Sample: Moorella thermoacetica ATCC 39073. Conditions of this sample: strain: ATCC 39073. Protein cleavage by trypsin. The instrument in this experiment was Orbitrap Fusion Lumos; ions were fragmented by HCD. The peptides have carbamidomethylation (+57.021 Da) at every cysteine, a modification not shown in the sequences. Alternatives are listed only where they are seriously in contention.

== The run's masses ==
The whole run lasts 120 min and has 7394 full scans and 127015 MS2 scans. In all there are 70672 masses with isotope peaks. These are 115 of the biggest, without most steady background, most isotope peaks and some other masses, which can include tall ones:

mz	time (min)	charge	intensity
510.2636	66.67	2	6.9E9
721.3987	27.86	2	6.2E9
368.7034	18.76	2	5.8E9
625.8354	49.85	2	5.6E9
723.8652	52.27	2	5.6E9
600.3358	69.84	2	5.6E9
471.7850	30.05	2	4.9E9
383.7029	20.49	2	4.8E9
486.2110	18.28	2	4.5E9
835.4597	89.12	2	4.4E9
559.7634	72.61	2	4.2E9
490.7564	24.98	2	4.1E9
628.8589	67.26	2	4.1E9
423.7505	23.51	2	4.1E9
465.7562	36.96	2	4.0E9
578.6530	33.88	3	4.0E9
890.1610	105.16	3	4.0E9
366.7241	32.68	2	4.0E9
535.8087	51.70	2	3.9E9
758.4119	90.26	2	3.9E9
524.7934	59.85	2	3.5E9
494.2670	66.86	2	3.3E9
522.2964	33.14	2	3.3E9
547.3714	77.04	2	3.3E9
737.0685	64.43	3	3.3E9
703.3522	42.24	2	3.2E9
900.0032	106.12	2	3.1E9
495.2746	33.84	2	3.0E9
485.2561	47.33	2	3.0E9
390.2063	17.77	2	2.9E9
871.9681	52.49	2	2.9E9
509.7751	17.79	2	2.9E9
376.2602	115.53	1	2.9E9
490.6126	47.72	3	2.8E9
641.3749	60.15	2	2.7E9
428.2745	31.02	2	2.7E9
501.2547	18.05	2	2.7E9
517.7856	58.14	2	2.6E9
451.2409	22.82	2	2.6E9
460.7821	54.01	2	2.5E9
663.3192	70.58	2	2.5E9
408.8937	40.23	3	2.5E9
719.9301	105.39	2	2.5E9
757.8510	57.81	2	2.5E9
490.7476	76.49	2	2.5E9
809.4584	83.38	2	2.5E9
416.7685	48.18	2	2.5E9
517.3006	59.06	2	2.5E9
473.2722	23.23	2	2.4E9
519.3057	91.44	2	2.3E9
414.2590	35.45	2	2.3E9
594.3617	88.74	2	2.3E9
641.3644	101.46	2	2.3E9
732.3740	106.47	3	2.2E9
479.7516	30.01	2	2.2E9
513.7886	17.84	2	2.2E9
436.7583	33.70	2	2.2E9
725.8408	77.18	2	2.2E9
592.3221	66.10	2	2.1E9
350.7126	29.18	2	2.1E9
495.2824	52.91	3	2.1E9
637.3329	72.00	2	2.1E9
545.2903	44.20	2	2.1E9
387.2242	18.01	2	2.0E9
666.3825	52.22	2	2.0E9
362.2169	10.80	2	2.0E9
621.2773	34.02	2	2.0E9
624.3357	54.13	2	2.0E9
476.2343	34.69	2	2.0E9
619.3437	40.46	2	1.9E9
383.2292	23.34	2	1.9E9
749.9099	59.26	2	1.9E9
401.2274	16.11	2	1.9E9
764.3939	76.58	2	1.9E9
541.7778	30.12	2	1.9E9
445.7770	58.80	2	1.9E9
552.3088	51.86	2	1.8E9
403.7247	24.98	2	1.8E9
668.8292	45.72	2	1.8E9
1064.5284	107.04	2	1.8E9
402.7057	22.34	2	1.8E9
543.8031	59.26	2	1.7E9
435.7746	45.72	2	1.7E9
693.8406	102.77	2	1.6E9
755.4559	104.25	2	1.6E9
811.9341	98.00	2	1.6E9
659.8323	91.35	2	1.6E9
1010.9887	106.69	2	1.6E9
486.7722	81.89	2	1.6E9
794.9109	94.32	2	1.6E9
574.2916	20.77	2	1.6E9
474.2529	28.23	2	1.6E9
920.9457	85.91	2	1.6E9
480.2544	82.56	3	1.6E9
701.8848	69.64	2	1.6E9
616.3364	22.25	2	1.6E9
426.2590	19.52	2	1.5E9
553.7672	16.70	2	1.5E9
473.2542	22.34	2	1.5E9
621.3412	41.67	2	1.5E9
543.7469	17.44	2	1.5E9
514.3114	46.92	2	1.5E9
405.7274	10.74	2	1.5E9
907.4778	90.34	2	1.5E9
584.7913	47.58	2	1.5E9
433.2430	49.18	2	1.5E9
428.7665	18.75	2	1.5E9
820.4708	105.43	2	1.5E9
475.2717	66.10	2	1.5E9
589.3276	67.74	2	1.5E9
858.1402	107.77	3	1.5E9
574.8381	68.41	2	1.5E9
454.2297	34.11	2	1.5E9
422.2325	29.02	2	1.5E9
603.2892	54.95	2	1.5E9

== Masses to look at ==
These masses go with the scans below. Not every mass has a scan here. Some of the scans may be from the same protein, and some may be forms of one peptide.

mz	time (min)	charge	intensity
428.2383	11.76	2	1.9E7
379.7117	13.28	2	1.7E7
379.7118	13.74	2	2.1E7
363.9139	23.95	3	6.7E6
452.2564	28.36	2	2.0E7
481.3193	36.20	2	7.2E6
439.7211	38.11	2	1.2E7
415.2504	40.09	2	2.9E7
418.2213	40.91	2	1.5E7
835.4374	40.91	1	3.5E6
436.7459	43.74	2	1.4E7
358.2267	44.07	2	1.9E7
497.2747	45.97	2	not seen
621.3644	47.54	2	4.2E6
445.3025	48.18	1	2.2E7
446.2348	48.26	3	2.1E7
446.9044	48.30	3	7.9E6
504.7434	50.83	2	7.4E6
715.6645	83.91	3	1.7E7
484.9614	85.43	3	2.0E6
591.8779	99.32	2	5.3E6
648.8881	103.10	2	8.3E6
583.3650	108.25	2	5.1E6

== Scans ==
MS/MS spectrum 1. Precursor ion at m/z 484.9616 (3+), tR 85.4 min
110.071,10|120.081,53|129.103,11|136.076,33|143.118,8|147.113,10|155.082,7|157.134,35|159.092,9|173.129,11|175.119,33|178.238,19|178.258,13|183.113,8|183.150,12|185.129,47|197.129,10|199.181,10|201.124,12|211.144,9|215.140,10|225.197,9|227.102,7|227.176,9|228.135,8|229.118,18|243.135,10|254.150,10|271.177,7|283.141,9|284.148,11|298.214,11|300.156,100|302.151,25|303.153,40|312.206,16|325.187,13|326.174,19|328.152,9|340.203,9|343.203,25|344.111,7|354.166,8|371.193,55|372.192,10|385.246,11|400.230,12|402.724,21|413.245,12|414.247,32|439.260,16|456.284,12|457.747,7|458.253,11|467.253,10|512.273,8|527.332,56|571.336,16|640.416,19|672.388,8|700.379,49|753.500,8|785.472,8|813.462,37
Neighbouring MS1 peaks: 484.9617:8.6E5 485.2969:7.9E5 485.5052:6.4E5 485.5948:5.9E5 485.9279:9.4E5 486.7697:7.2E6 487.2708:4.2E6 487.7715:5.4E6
Peak assignments: int GIE = 300.156 | y5 = 527.332 | immonium F = 120.081 | b6 = 700.379 | b7 = 813.462 | y1 = 175.119 | y4 = 414.247 | int FPG = 302.151 | y6 = 640.416 | b5 = 571.336 | b4 = 458.253 | int ILA = 298.214 | y7 = 753.500 | a6 = 672.388 | a7 = 785.472
Call: RFPGIELILAPAR
Posterior probability: 99%

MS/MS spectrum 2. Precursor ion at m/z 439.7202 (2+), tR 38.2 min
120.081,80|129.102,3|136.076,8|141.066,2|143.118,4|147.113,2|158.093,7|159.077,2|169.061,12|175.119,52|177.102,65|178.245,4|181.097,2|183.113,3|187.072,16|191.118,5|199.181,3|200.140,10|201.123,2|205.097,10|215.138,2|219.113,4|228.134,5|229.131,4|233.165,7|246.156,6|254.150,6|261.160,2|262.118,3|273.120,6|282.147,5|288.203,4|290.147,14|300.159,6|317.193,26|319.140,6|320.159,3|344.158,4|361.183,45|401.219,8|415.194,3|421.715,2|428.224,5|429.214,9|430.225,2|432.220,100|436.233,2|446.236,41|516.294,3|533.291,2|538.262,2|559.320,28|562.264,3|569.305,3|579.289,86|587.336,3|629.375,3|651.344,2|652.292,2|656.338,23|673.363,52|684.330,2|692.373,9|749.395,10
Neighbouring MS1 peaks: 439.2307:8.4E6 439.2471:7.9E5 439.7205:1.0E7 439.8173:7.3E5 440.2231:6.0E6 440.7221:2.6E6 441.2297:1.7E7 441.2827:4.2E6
Peak assignments: y4 = 432.220 | y5 = 579.289 | immonium F = 120.081 | y1 = 175.119 | y3 = 361.183 | b2 = 187.072 | y2 = 290.147 | b2-H2O = 169.061 | y7 = 749.395 | b4-H2O = 429.214 | y6 = 692.373 | y1-NH3 = 158.093 | int LF-CO = 233.165 | b3 = 300.159 | y2-NH3 = 273.120 | int FA-CO = 191.118 | b3-H2O = 282.147 | int FA = 219.113 | y3-NH3 = 344.158 | y4-NH3 = 415.194 | y5-NH3 = 562.264 | a2 = 159.077 | int LF = 261.160
Call: EGLFAADR
Posterior probability: 90%
Probable co-eluting peptide: GFNLEAAR (2+, m/z 439.23): b2 = 205.097 | y2 = 246.156 | y3 = 317.193 | b3 = 319.140 | y4 = 446.236 | y5 = 559.320 | y6 = 673.363

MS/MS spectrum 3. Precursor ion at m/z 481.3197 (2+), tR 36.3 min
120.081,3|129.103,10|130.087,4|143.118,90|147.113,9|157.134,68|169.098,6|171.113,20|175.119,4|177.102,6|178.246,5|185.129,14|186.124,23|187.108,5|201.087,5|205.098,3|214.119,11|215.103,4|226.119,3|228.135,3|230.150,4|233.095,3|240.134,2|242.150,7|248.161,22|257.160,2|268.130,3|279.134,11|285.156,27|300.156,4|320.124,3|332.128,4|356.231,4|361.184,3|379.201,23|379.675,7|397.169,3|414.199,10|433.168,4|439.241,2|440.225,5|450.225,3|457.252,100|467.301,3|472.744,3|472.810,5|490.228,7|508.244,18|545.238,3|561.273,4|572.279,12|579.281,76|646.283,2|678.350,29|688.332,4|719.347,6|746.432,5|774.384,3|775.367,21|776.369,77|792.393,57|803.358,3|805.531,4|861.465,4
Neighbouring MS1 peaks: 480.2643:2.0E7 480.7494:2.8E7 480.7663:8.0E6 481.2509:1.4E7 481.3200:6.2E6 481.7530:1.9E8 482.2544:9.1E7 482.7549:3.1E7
Peak assignments: parent-NH3++ = 472.810 | y7 = 805.531 | y1 = 175.119
Call: RPLPLLPR
Posterior probability: 85%
Probable co-eluting peptide: GLNVAEMTK (2+, m/z 481.75): y1 = 147.113 | b2 = 171.113 | y2 = 248.161 | b3 = 285.156 | y3 = 379.201 | y4 = 508.244 | y5 = 579.281 | y6 = 678.350 | y7 = 792.393

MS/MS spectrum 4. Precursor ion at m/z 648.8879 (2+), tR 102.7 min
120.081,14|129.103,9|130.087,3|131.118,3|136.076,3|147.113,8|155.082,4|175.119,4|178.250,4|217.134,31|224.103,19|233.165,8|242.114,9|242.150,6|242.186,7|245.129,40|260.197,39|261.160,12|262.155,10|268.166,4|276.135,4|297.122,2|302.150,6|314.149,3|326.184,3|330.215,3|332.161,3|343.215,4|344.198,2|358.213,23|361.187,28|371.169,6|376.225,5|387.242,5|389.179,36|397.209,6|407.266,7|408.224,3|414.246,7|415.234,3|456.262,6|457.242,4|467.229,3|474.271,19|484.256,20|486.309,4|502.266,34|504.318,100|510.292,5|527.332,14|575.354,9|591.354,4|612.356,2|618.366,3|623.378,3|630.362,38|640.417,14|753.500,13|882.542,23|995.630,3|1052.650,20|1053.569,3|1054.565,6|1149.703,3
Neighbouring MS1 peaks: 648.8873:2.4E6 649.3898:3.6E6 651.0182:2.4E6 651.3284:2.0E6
Against scan 1, the neutral mass is about 156.10 Da lighter. Shared peaks include that scan's y1, y4, y5, y6 and y7. Moved by the same mass: that scan's b4 to 302.150 (b3 here), b5 to 415.234 (b4 here).
Peak assignments: b2 = 245.129 | a2 = 217.134 | y8 = 882.542 | y10 = 1052.650 | y6 = 640.417 | y5 = 527.332 | immonium F = 120.081 | y7 = 753.500 | y11++ = 575.354 | y4 = 414.246 | b3 = 302.150 | int PGIE = 397.209 | a4 = 387.242 | int PGIEL = 510.292 | int PGI = 268.166 | y1 = 175.119 | b4 = 415.234 | y9 = 995.630 | y11 = 1149.703 | y3-NH3 = 326.184 | int PGIELI = 623.378
Call: FPGIELILAPAR
Posterior probability: 99%

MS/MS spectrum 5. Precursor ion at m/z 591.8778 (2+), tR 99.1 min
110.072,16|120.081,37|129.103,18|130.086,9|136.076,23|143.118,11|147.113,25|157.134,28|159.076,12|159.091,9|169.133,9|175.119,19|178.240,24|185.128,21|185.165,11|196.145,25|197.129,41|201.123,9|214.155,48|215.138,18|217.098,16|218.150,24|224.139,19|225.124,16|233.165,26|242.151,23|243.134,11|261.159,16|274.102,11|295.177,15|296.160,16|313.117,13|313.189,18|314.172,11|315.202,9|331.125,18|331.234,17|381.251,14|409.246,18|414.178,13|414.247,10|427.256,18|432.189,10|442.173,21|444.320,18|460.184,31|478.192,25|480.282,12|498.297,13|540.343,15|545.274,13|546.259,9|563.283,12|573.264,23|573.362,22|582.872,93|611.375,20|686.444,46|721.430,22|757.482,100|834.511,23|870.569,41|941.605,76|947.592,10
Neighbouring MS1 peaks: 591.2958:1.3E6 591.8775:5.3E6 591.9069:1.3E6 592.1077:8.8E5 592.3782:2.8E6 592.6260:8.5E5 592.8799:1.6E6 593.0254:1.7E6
Peak assignments: y7 = 757.482 | parent-H2O++ = 582.872 | y9 = 941.605 | a2 = 214.155 | y6 = 686.444 | y8 = 870.569 | int LA-CO = 157.134 | y1 = 147.113 | y2 = 218.150 | b8-H2O = 834.511 | b2 = 242.151 | b7-H2O = 721.430 | y5 = 573.362 | int LA = 185.128 | b2-H2O = 224.139 | y1-H2O = 129.103 | b3 = 313.189 | int LALE = 427.256 | int LE-CO = 215.138 | b4-NH3 = 409.246 | y4 = 444.320 | y3 = 331.234 | b2-NH3 = 225.124 | b3-NH3 = 296.160 | b3-H2O = 295.177 | b5-NH3 = 480.282 | int ALE = 314.172 | int LE = 243.134 | b9-H2O = 947.592 | y2-NH3 = 201.123 | y1-NH3 = 130.086
Call: QLALALELLAK
Posterior probability: 99%

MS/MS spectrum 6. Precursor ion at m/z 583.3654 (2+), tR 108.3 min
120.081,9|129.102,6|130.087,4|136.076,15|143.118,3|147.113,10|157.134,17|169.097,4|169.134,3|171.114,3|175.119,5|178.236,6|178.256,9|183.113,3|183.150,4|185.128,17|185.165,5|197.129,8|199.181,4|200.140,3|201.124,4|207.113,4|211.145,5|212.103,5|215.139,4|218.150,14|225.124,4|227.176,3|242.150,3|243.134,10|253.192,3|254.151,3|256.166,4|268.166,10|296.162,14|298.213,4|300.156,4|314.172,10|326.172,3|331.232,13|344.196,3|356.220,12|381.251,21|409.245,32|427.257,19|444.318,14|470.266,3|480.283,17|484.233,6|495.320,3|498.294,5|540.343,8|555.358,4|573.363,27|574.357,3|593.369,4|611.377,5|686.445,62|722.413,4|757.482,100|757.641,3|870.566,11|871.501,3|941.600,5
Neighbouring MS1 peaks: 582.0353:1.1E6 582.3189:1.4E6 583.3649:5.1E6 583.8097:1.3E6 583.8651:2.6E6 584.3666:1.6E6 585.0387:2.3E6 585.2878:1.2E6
Compared with scan 5, the neutral mass is about 17.02 Da lighter. Shared peaks include scan 5's y2, y3, y4, y5, y6, y7, y8 and y9. Moved by the same mass: scan 5's b2 to 225.124, b3 to 296.162.
Peak assignments: y7 = 757.482 | y6 = 686.445 | b4 = 409.245 | y5 = 573.363 | a4 = 381.251 | int LALE = 427.257 | b5 = 480.283 | int LA-CO = 157.134 | int LA = 185.128 | b3 = 296.162 | y4 = 444.318 | y2 = 218.150 | y3 = 331.232 | int LEL = 356.220 | y8 = 870.566 | int LE = 243.134 | int ALE = 314.172 | y1 = 147.113 | a3 = 268.166 | a2 = 197.129 | y1-H2O = 129.102 | y9 = 941.600 | y1-NH3 = 130.087 | b6 = 593.369 | int LL-CO = 199.181 | b2-H2O = 207.113 | int LAL = 298.213 | b7 = 722.413 | y2-NH3 = 201.124 | b2 = 225.124 | y5-H2O = 555.358 | int ALA = 256.166 | int LE-CO = 215.139 | parent-H2O++ = 574.357 | int LL = 227.176 | y2-H2O = 200.140
Call: [-17.0265]-QLALALELLAK
Posterior probability: 99%

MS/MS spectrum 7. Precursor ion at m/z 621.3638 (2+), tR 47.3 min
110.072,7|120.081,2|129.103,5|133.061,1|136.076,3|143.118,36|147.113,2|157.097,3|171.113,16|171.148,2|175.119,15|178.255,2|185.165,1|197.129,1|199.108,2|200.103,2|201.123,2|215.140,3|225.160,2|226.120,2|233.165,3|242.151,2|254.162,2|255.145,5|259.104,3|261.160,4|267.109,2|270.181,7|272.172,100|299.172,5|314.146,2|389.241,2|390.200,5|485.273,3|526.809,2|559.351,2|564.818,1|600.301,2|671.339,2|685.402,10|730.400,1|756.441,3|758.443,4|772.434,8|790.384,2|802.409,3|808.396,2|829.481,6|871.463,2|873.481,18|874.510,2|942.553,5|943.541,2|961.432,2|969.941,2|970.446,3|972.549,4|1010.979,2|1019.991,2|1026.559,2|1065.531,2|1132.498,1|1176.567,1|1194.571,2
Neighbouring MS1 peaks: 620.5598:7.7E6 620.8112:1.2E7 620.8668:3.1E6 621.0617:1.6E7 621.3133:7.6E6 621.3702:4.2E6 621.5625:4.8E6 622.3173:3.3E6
Peak assignments: y9 = 873.481 | y1 = 175.119 | y7 = 685.402 | y8 = 772.434 | b3 = 270.181 | a2 = 129.103 | y10 = 972.549 | b2 = 157.097
Call: VGLVTSPTGAALR
Posterior probability: 99%
Probable co-eluting peptide: VAQLAAQAVLEK (2+, m/z 620.87): y1 = 147.113 | b2 = 171.113 | b3 = 299.172 | y3 = 389.241 | y7 = 758.443 | y8 = 829.481

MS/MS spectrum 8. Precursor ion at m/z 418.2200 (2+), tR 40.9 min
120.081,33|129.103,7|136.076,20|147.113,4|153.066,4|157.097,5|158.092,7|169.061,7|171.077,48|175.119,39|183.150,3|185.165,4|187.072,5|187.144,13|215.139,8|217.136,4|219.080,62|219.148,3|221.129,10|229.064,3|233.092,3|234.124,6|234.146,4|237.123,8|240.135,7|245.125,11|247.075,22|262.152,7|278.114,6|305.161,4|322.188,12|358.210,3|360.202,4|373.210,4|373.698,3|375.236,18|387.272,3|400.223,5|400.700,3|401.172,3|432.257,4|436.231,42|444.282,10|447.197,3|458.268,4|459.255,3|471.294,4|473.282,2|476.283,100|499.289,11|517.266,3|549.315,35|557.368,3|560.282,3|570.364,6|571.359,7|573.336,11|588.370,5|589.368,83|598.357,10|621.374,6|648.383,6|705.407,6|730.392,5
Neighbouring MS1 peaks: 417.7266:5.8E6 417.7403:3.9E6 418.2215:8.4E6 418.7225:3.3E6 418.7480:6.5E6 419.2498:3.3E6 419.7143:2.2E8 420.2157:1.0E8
Peak assignments: y4 = 476.283 | y5 = 589.368 | a2 = 219.080 | y1 = 175.119 | b2 = 247.075 | y3 = 375.236 | int IT-CO = 187.144 | y2-NH3 = 245.125 | int IT = 215.139 | y5-H2O = 571.359 | y2 = 262.152 | y1-NH3 = 158.092 | y4-H2O = 458.268 | b2-H2O = 229.064 | y3-NH3 = 358.210 | y4-NH3 = 459.255
Call: DMITISR
Posterior probability: 99%
Probable co-eluting peptide: EGVINFR (2+, m/z 417.73): b2 = 187.072 | y2 = 322.188 | y3 = 436.231 | y4 = 549.315 | y5 = 648.383 | y6 = 705.407

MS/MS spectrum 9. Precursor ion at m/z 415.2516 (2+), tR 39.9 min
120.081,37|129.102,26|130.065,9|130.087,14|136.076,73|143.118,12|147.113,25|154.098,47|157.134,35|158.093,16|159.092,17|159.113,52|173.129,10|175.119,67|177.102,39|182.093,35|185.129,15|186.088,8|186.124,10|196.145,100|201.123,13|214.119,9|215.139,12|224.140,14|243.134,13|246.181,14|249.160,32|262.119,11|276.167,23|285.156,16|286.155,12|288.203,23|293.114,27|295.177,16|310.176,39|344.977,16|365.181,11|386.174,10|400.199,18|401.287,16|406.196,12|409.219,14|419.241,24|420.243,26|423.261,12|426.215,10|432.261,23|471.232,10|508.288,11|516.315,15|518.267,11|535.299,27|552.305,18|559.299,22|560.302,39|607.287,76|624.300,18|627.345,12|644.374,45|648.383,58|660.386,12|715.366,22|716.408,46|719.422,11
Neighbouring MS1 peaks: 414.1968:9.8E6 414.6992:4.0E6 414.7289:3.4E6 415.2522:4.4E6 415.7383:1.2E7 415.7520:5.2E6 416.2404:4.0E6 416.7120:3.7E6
Peak assignments: y6 = 716.408 | a2 = 157.134 | y1-H2O = 129.102 | y1 = 147.113 | y3 = 432.261 | immonium W = 159.092 | b2 = 185.129 | y1-NH3 = 130.087 | y2 = 246.181
Call: LANVWVK
Posterior probability: 85%

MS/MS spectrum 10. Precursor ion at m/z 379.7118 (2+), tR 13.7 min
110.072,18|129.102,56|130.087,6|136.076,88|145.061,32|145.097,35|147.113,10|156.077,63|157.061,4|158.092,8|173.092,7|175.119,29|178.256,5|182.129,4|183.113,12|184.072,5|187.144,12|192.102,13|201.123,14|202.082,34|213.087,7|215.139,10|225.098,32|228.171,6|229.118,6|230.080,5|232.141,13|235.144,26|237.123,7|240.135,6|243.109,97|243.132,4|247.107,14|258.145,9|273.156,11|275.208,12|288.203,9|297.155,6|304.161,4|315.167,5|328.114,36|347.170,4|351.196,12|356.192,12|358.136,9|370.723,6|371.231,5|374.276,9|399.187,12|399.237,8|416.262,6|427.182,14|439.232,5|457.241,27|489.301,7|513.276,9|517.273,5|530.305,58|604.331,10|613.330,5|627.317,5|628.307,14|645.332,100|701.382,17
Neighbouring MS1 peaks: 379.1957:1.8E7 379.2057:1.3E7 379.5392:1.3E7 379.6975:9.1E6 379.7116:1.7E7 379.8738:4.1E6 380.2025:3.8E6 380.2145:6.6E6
Peak assignments: y6 = 645.332 | y1 = 175.119 | y6-NH3 = 628.307 | y2 = 232.141 | y1-NH3 = 158.092 | y6-H2O = 627.317 | y3 = 347.170
Call: LLANDGR
Posterior probability: 45%
Other possibilities: LSPSQAR (40%)
Different peptides fit this precursor.
Probable co-eluting peptide: VYTAPDDVKK (3+, m/z 379.20): y1 = 147.113 | y2 = 275.208 | y3 = 374.276 | y4 = 489.301 | y5 = 604.331 | y6 = 701.382

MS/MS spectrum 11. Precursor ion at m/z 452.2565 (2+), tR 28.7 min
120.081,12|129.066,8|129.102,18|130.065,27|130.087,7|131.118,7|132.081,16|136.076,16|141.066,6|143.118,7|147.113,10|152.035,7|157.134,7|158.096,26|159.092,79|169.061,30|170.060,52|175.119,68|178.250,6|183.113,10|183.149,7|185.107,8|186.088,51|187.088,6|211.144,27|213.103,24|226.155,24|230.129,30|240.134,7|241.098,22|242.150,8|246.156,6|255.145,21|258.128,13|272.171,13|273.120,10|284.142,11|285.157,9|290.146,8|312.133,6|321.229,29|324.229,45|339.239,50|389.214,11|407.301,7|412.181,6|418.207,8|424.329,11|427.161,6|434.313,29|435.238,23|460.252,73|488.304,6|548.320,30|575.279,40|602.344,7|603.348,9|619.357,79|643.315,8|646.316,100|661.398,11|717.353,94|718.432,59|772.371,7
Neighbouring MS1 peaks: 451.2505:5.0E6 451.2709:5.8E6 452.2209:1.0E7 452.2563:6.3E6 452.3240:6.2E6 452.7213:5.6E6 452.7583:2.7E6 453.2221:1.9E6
Peak assignments: y5 = 619.357 | y1 = 175.119 | y6 = 718.432 | b2 = 186.088 | b2-NH3 = 169.061 | y4 = 548.320 | y3 = 435.238 | y2-NH3 = 255.145 | immonium Y = 136.076 | y2 = 272.171 | b3 = 285.157 | y3-NH3 = 418.207
Call: GQVAIYPR
Posterior probability: 99%

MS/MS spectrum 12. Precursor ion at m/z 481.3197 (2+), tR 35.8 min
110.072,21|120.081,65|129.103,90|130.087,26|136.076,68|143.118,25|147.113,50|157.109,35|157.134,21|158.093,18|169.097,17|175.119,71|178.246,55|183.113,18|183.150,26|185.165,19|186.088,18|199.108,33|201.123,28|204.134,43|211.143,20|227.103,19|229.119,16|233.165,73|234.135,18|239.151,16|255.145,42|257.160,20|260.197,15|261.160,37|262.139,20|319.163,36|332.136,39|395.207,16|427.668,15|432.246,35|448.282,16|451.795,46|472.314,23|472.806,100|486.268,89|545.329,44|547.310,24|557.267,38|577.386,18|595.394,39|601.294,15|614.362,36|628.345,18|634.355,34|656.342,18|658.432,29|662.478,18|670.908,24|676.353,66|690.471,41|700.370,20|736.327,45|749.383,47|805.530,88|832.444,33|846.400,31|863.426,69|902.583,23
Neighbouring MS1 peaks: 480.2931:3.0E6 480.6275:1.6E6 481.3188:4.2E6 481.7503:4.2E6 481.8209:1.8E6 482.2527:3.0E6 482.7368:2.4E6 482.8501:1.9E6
Peak assignments: parent-NH3++ = 472.806 | y7 = 805.530 | y1 = 175.119 | y2-NH3 = 255.145 | b6 = 690.471 | y5 = 595.394 | y1-H2O = 157.109 | parent-H2O++ = 472.314 | b5 = 577.386 | y1-NH3 = 158.093
Call: RPLPLLPR
Posterior probability: 99%
Probable co-eluting peptide: KNQGEVQIIIDGK (3+, m/z 481.27): y1 = 147.113 | y2 = 204.134 | y3 = 319.163 | y4 = 432.246 | y5 = 545.329 | b5 = 557.267 | b6 = 656.342

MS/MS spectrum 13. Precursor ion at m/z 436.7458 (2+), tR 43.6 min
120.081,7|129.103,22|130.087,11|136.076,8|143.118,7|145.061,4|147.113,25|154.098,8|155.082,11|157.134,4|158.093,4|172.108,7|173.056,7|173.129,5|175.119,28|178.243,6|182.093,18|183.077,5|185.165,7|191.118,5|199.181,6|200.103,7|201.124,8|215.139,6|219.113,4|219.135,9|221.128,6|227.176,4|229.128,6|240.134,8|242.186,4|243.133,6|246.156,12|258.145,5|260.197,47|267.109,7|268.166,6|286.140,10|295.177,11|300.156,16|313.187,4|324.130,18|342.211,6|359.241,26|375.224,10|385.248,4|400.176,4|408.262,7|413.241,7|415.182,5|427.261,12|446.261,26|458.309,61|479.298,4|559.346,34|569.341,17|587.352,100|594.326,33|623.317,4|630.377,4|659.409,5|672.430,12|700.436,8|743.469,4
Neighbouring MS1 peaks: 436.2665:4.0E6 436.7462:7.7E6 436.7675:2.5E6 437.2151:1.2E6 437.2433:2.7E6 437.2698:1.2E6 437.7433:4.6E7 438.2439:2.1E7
Peak assignments: y5 = 587.352 | y4 = 458.309 | y1 = 175.119 | y3 = 359.241 | y5-H2O = 569.341 | int GLE = 300.156 | y2 = 246.156 | b3 = 286.140 | y6 = 700.436 | int EVIA = 413.241 | b2 = 173.056 | y2-NH3 = 229.128 | y3-NH3 = 342.211 | a3 = 258.145 | b4 = 415.182 | a2 = 145.061 | y1-NH3 = 158.093
Call: DGLEVIAR
Posterior probability: 99%
Probable co-eluting peptide: QAILADLK (2+, m/z 436.27): y1 = 147.113 | b2 = 200.103 | y2 = 260.197 | b3 = 313.187 | y3 = 375.224 | y4 = 446.261 | y5 = 559.346 | y6 = 672.430 | y7 = 743.469

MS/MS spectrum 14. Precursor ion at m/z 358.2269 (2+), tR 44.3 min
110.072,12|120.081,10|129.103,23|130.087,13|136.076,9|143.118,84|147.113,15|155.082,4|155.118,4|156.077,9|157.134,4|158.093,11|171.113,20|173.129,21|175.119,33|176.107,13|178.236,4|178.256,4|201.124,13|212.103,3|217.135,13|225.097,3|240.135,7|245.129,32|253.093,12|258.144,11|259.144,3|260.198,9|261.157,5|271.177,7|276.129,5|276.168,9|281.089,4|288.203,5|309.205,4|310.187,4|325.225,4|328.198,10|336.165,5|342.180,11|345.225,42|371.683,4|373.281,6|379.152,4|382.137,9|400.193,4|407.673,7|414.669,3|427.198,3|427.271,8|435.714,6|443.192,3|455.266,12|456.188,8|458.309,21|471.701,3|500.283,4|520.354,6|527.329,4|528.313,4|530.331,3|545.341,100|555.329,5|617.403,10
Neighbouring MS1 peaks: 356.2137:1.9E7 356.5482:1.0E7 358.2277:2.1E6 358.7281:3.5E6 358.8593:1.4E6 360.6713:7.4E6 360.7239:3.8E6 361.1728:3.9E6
Peak assignments: y5 = 545.341 | a2 = 143.118 | y3 = 345.225 | y1 = 175.119 | int LS-CO = 173.129 | y4 = 458.309 | b2 = 171.113 | int LS = 201.124 | b3 = 258.144 | y1-NH3 = 158.093 | y3-NH3 = 328.198 | b3-H2O = 240.135 | y2-NH3 = 271.177 | y2 = 288.203 | y5-H2O = 527.329 | y5-NH3 = 528.313
Call: GLSLGLR
Posterior probability: 95%

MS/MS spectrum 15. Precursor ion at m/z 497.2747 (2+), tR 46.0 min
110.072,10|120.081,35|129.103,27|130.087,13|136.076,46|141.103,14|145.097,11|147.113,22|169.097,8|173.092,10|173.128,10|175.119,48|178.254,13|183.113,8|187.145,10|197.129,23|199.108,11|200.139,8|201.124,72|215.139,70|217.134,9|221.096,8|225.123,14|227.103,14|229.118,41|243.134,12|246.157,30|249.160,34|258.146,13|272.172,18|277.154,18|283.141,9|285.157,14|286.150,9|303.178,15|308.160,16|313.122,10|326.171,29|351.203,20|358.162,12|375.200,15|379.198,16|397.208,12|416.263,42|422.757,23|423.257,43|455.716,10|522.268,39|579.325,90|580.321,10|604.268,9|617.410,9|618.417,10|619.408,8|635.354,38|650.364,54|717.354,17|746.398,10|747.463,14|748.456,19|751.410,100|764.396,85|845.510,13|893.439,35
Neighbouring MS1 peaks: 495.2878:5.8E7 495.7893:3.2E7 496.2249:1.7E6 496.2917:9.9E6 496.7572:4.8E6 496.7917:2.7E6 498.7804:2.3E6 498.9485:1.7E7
Peak assignments: y6 = 751.410 | y4 = 579.325 | a2 = 215.139 | y5 = 650.364 | y1 = 175.119 | immonium Y = 136.076 | y3 = 416.263 | b3-H2O = 326.171 | y2 = 303.178 | b2-H2O = 225.123 | b4-H2O = 397.208 | b2 = 243.134 | y2-NH3 = 286.150
Call: ELTAYLQR
Posterior probability: 95%
Probable co-eluting peptide: VEELFEAR (2+, m/z 496.76): b2 = 229.118 | y2 = 246.157 | b3 = 358.162 | y3 = 375.200 | y4 = 522.268 | y5 = 635.354 | y6 = 764.396 | y7 = 893.439

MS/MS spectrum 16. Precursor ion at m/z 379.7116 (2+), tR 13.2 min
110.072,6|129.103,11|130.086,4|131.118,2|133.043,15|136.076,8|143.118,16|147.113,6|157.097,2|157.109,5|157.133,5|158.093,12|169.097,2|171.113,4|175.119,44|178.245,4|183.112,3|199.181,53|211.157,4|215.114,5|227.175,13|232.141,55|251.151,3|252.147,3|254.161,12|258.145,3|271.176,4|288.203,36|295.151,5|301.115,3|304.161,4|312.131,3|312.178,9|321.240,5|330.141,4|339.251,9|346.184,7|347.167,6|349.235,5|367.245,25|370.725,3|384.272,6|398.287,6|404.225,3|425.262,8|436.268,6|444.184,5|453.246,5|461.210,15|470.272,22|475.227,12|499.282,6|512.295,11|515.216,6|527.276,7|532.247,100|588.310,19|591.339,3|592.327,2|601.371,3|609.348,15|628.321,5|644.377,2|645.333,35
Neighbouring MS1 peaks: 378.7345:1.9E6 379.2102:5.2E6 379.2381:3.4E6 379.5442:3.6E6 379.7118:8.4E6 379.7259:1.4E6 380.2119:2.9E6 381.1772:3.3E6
Peak assignments: y5 = 532.247 | y2 = 232.141 | a2 = 199.181 | y1 = 175.119 | y6 = 645.333 | y4 = 461.210 | b2 = 227.175 | y1-NH3 = 158.093 | y5-NH3 = 515.216 | y3 = 347.167 | y2-NH3 = 215.114 | y1-H2O = 157.109 | y4-NH3 = 444.184 | y3-NH3 = 330.141 | int AND = 301.115
Call: LLANDGR
Posterior probability: 99%
Probable co-eluting peptide: RPICPSLHR (3+, m/z 379.21): b2 = 254.161 | y2 = 312.178 | b3 = 367.245 | y3 = 425.262 | y4 = 512.295 | b4 = 527.276 | y5 = 609.348

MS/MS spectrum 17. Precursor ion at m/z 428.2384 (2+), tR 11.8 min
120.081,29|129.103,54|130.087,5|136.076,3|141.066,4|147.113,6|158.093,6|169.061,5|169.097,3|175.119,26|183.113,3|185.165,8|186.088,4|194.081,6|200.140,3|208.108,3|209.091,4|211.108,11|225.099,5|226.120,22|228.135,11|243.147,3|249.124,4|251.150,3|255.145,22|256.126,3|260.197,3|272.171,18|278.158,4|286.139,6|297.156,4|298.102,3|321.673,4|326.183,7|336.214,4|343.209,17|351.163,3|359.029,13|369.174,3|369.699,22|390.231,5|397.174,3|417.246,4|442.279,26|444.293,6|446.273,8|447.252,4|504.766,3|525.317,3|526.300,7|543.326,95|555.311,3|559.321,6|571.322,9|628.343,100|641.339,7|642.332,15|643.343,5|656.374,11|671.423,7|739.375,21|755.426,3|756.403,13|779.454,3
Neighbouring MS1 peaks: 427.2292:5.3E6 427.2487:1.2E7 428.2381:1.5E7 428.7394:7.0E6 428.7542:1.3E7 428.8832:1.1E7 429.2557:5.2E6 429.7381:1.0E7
Peak assignments: y6 = 628.343 | y4 = 442.279 | y1 = 175.119 | y2-NH3 = 255.145 | y7-H2O++ = 369.699 | y7-NH3 = 739.375 | y2 = 272.171 | y3 = 343.209 | y7 = 756.403 | b2 = 228.135 | b2-NH3 = 211.108 | y5 = 571.322 | y3-NH3 = 326.183 | int GEV = 286.139 | y1-NH3 = 158.093 | int QG = 186.088 | int AP = 169.097 | a2 = 200.140 | b4-NH3 = 397.174
Call: VQGEVAPR
Posterior probability: 99%

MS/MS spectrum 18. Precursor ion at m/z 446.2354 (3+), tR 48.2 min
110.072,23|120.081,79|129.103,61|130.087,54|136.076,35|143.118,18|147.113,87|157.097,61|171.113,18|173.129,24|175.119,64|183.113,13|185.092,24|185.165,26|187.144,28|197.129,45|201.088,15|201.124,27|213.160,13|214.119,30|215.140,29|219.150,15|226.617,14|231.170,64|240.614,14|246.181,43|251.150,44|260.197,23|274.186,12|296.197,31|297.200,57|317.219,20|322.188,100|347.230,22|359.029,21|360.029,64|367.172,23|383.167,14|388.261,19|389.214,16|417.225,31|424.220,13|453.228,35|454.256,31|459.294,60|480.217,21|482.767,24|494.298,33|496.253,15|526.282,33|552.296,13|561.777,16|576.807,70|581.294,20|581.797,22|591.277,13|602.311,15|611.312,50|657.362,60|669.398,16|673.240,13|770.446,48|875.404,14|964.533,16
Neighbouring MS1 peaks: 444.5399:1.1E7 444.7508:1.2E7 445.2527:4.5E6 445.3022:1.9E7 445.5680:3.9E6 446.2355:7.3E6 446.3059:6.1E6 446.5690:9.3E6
Peak assignments: y1 = 147.113 | immonium F = 120.081 | y10++ = 576.807 | y1-H2O = 129.103 | a2 = 157.097 | y5 = 657.362 | y1-NH3 = 130.087 | y6 = 770.446 | immonium Y = 136.076 | y4 = 494.298 | y9++ = 526.282 | y7++ = 454.256 | y11+++ = 417.225 | y8++ = 482.767 | b2 = 185.092 | y2 = 260.197 | immonium H = 110.072 | y3 = 347.230 | y8 = 964.533 | int TSGH = 383.167
Call: SPTSGHLYFSLK
Posterior probability: 99%

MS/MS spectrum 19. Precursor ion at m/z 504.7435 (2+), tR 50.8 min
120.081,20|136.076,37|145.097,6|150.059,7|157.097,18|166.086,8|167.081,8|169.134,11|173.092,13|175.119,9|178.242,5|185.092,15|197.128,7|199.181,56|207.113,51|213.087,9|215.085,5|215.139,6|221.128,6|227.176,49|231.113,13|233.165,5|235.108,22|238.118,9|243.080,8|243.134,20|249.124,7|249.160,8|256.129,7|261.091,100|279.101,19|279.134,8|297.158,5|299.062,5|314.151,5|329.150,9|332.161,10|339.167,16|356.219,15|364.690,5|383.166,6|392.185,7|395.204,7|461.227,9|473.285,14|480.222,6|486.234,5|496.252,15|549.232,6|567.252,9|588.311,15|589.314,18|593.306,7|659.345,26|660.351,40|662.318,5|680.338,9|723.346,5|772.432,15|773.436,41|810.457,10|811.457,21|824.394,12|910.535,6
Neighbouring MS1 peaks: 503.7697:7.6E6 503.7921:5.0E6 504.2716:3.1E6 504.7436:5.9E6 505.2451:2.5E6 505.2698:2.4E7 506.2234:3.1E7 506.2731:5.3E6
Relative to scan 18, the neutral mass is about 328.21 Da lighter. Shared peaks include that scan's b2. Moved by the same mass: that scan's y4 to 166.086 (y1 here), y5 to 329.150 (y2 here).
Peak assignments: immonium Y = 136.076 | immonium F = 120.081 | a2 = 157.097 | b2 = 185.092 | y7 = 824.394 | b6 = 567.252 | y8++ = 461.227 | y2 = 329.150 | b7 = 680.338 | y1 = 166.086 | b2-H2O = 167.081 | y6 = 723.346
Call: SPTSGHLYF
Posterior probability: 85%

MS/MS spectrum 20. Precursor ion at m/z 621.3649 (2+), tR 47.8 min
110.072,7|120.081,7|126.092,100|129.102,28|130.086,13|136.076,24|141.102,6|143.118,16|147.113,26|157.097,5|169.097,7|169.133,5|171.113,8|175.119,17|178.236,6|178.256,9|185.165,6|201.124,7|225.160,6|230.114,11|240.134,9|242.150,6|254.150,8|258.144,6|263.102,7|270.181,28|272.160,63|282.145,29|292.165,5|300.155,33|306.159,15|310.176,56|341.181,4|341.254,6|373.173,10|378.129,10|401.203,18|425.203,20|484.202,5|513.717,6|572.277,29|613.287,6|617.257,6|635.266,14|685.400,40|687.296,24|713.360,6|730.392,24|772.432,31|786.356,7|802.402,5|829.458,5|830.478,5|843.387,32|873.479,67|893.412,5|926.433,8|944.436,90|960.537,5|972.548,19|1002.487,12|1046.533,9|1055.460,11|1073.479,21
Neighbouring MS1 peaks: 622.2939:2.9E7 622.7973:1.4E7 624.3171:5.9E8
Same precursor as scan 7 and at about the same time. The peaks in common include scan 7's b2, b3, y1, y7, y8, y9 and y10.
Peak assignments: y9 = 873.479 | y7 = 685.400 | y8 = 772.432 | b3 = 270.181 | a2 = 129.102 | y10 = 972.548 | y1 = 175.119 | int TGA = 230.114 | b2 = 157.097
Call: VGLVTSPTGAALR
Posterior probability: 99%

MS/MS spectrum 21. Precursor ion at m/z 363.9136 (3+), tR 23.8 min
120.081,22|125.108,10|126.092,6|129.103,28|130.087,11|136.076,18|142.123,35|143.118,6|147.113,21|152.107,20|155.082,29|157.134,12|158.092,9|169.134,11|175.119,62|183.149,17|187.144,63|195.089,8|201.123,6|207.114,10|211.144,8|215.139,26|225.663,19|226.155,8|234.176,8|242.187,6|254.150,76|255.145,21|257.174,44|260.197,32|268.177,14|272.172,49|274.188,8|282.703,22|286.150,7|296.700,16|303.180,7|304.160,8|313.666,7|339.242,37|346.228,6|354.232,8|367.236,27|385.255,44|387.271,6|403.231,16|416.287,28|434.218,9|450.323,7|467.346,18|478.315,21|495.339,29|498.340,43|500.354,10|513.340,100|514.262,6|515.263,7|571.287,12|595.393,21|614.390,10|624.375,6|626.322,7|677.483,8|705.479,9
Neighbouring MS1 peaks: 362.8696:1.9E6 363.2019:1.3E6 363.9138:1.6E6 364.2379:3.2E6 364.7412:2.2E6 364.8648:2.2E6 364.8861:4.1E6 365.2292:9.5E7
Relative to scan 12, the neutral mass is about 128.09 Da heavier. The peaks in common include scan 12's y1 and y5. Shifted by that mass: scan 12's b5 to 705.479 (b6 here).
Peak assignments: y1 = 175.119 | y2 = 272.172 | y3 = 385.255 | y4 = 498.340 | b4 = 495.339 | b4-NH3 = 478.315 | y5 = 595.393 | y2-NH3 = 255.145 | a4 = 467.346 | b5++ = 296.700 | b2-NH3 = 268.177 | y1-NH3 = 158.092 | b6 = 705.479 | a6 = 677.483 | y6-NH3++ = 346.228
Call: KRPLPLLPR
Posterior probability: 99%

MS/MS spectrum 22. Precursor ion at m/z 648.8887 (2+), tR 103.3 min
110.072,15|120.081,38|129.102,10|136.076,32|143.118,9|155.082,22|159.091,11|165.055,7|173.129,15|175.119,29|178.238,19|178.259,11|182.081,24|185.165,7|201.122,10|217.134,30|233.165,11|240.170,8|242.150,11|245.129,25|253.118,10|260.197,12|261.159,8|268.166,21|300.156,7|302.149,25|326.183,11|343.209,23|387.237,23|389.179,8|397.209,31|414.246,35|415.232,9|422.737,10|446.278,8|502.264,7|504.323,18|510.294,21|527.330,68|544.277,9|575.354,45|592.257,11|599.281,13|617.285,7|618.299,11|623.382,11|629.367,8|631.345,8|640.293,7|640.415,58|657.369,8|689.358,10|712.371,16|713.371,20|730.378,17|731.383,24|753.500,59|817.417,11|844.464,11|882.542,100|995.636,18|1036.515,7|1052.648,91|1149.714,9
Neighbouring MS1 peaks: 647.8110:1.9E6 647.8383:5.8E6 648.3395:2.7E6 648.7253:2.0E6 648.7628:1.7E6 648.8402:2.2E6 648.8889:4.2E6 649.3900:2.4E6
Same precursor as scan 4. Shared peaks include that scan's y4, y5, y6, y7, y8, y9, y10 and y11++.
Peak assignments: y8 = 882.542 | y10 = 1052.648 | y5 = 527.330 | y7 = 753.500 | y6 = 640.415 | y11++ = 575.354 | immonium F = 120.081 | y4 = 414.246 | int PGIE = 397.209 | a2 = 217.134 | y1 = 175.119 | b3 = 302.149 | b2 = 245.129 | a4 = 387.237 | y3 = 343.209 | int PG = 155.082 | int PGIEL = 510.294 | int PGI = 268.166 | y9 = 995.636 | y6-NH3 = 623.382 | y3-NH3 = 326.183 | b5 = 544.277 | b4 = 415.232 | int GIE = 300.156
Call: FPGIELILAPAR
Posterior probability: 99%

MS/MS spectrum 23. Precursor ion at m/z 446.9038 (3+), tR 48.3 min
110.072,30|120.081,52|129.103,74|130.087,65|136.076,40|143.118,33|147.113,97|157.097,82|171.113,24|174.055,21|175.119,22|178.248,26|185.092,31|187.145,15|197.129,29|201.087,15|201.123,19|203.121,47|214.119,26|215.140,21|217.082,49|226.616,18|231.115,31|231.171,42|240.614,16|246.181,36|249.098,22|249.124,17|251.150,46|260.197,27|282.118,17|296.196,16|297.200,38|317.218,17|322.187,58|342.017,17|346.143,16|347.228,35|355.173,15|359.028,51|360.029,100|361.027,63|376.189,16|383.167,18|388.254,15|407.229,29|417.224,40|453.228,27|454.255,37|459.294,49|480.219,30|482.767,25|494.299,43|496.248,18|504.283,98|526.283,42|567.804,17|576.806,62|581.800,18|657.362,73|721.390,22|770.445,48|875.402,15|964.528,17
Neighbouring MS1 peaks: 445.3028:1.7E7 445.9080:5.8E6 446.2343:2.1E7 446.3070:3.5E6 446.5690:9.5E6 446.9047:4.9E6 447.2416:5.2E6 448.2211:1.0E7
Peak assignments: y1 = 147.113 | a2 = 157.097 | y1-H2O = 129.103 | y5 = 657.362 | y1-NH3 = 130.087 | y10++ = 576.806 | immonium F = 120.081 | y6 = 770.445 | y4 = 494.299 | y9++ = 526.283 | y11+++ = 417.224 | immonium Y = 136.076 | y7++ = 454.255 | y3 = 347.228 | b2 = 185.092 | immonium H = 110.072 | int PTSGH = 480.219 | y2 = 260.197 | y8++ = 482.767 | int TSGH = 383.167 | y10-H2O++ = 567.804 | y8 = 964.528 | int SGH = 282.118
Call: SPTSGHLYFSLK isolated at M+2
Posterior probability: 99%

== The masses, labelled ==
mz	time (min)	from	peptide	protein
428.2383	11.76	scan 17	VQGEVAPR	xseA
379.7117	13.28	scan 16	LLANDGR	xseA
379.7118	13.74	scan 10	LLANDGR (only a guess)	xseA, if the peptide is right
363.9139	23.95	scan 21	KRPLPLLPR	xseA
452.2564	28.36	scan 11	GQVAIYPR	xseA
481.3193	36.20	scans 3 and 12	RPLPLLPR	xseA
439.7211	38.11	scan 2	EGLFAADR	xseA
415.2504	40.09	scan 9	LANVWVK	xseA
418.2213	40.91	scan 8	DMITISR	xseA
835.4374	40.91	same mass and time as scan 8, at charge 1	DMITISR	xseA
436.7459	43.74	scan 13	DGLEVIAR	xseA
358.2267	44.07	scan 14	GLSLGLR	xseA
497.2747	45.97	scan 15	ELTAYLQR	xseA
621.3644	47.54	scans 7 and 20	VGLVTSPTGAALR	xseA
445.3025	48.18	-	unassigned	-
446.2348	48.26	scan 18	SPTSGHLYFSLK	xseA
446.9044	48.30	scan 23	SPTSGHLYFSLK isolated at M+2	xseA
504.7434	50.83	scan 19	SPTSGHLYF	xseA
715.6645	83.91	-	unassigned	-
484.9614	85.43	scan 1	RFPGIELILAPAR	xseA
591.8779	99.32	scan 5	QLALALELLAK	xseA
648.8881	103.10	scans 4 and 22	FPGIELILAPAR	xseA
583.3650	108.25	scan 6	[-17.0265]-QLALALELLAK	xseA

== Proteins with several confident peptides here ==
- Scans 1, 2, 3, 4, 5, 6, 7, 8, 9, 11, 12, 13, 14, 15, 16, 17, 18, 19, 20, 21, 22 and 23: 17 peptides of Exodeoxyribonuclease 7 large subunit (xseA, Q2RIB5). These scans cover residues 11-32, 40-51, 68-90, 123-139, 141-160 and 162-193 of its 402 residues. Scan 10 may belong here too.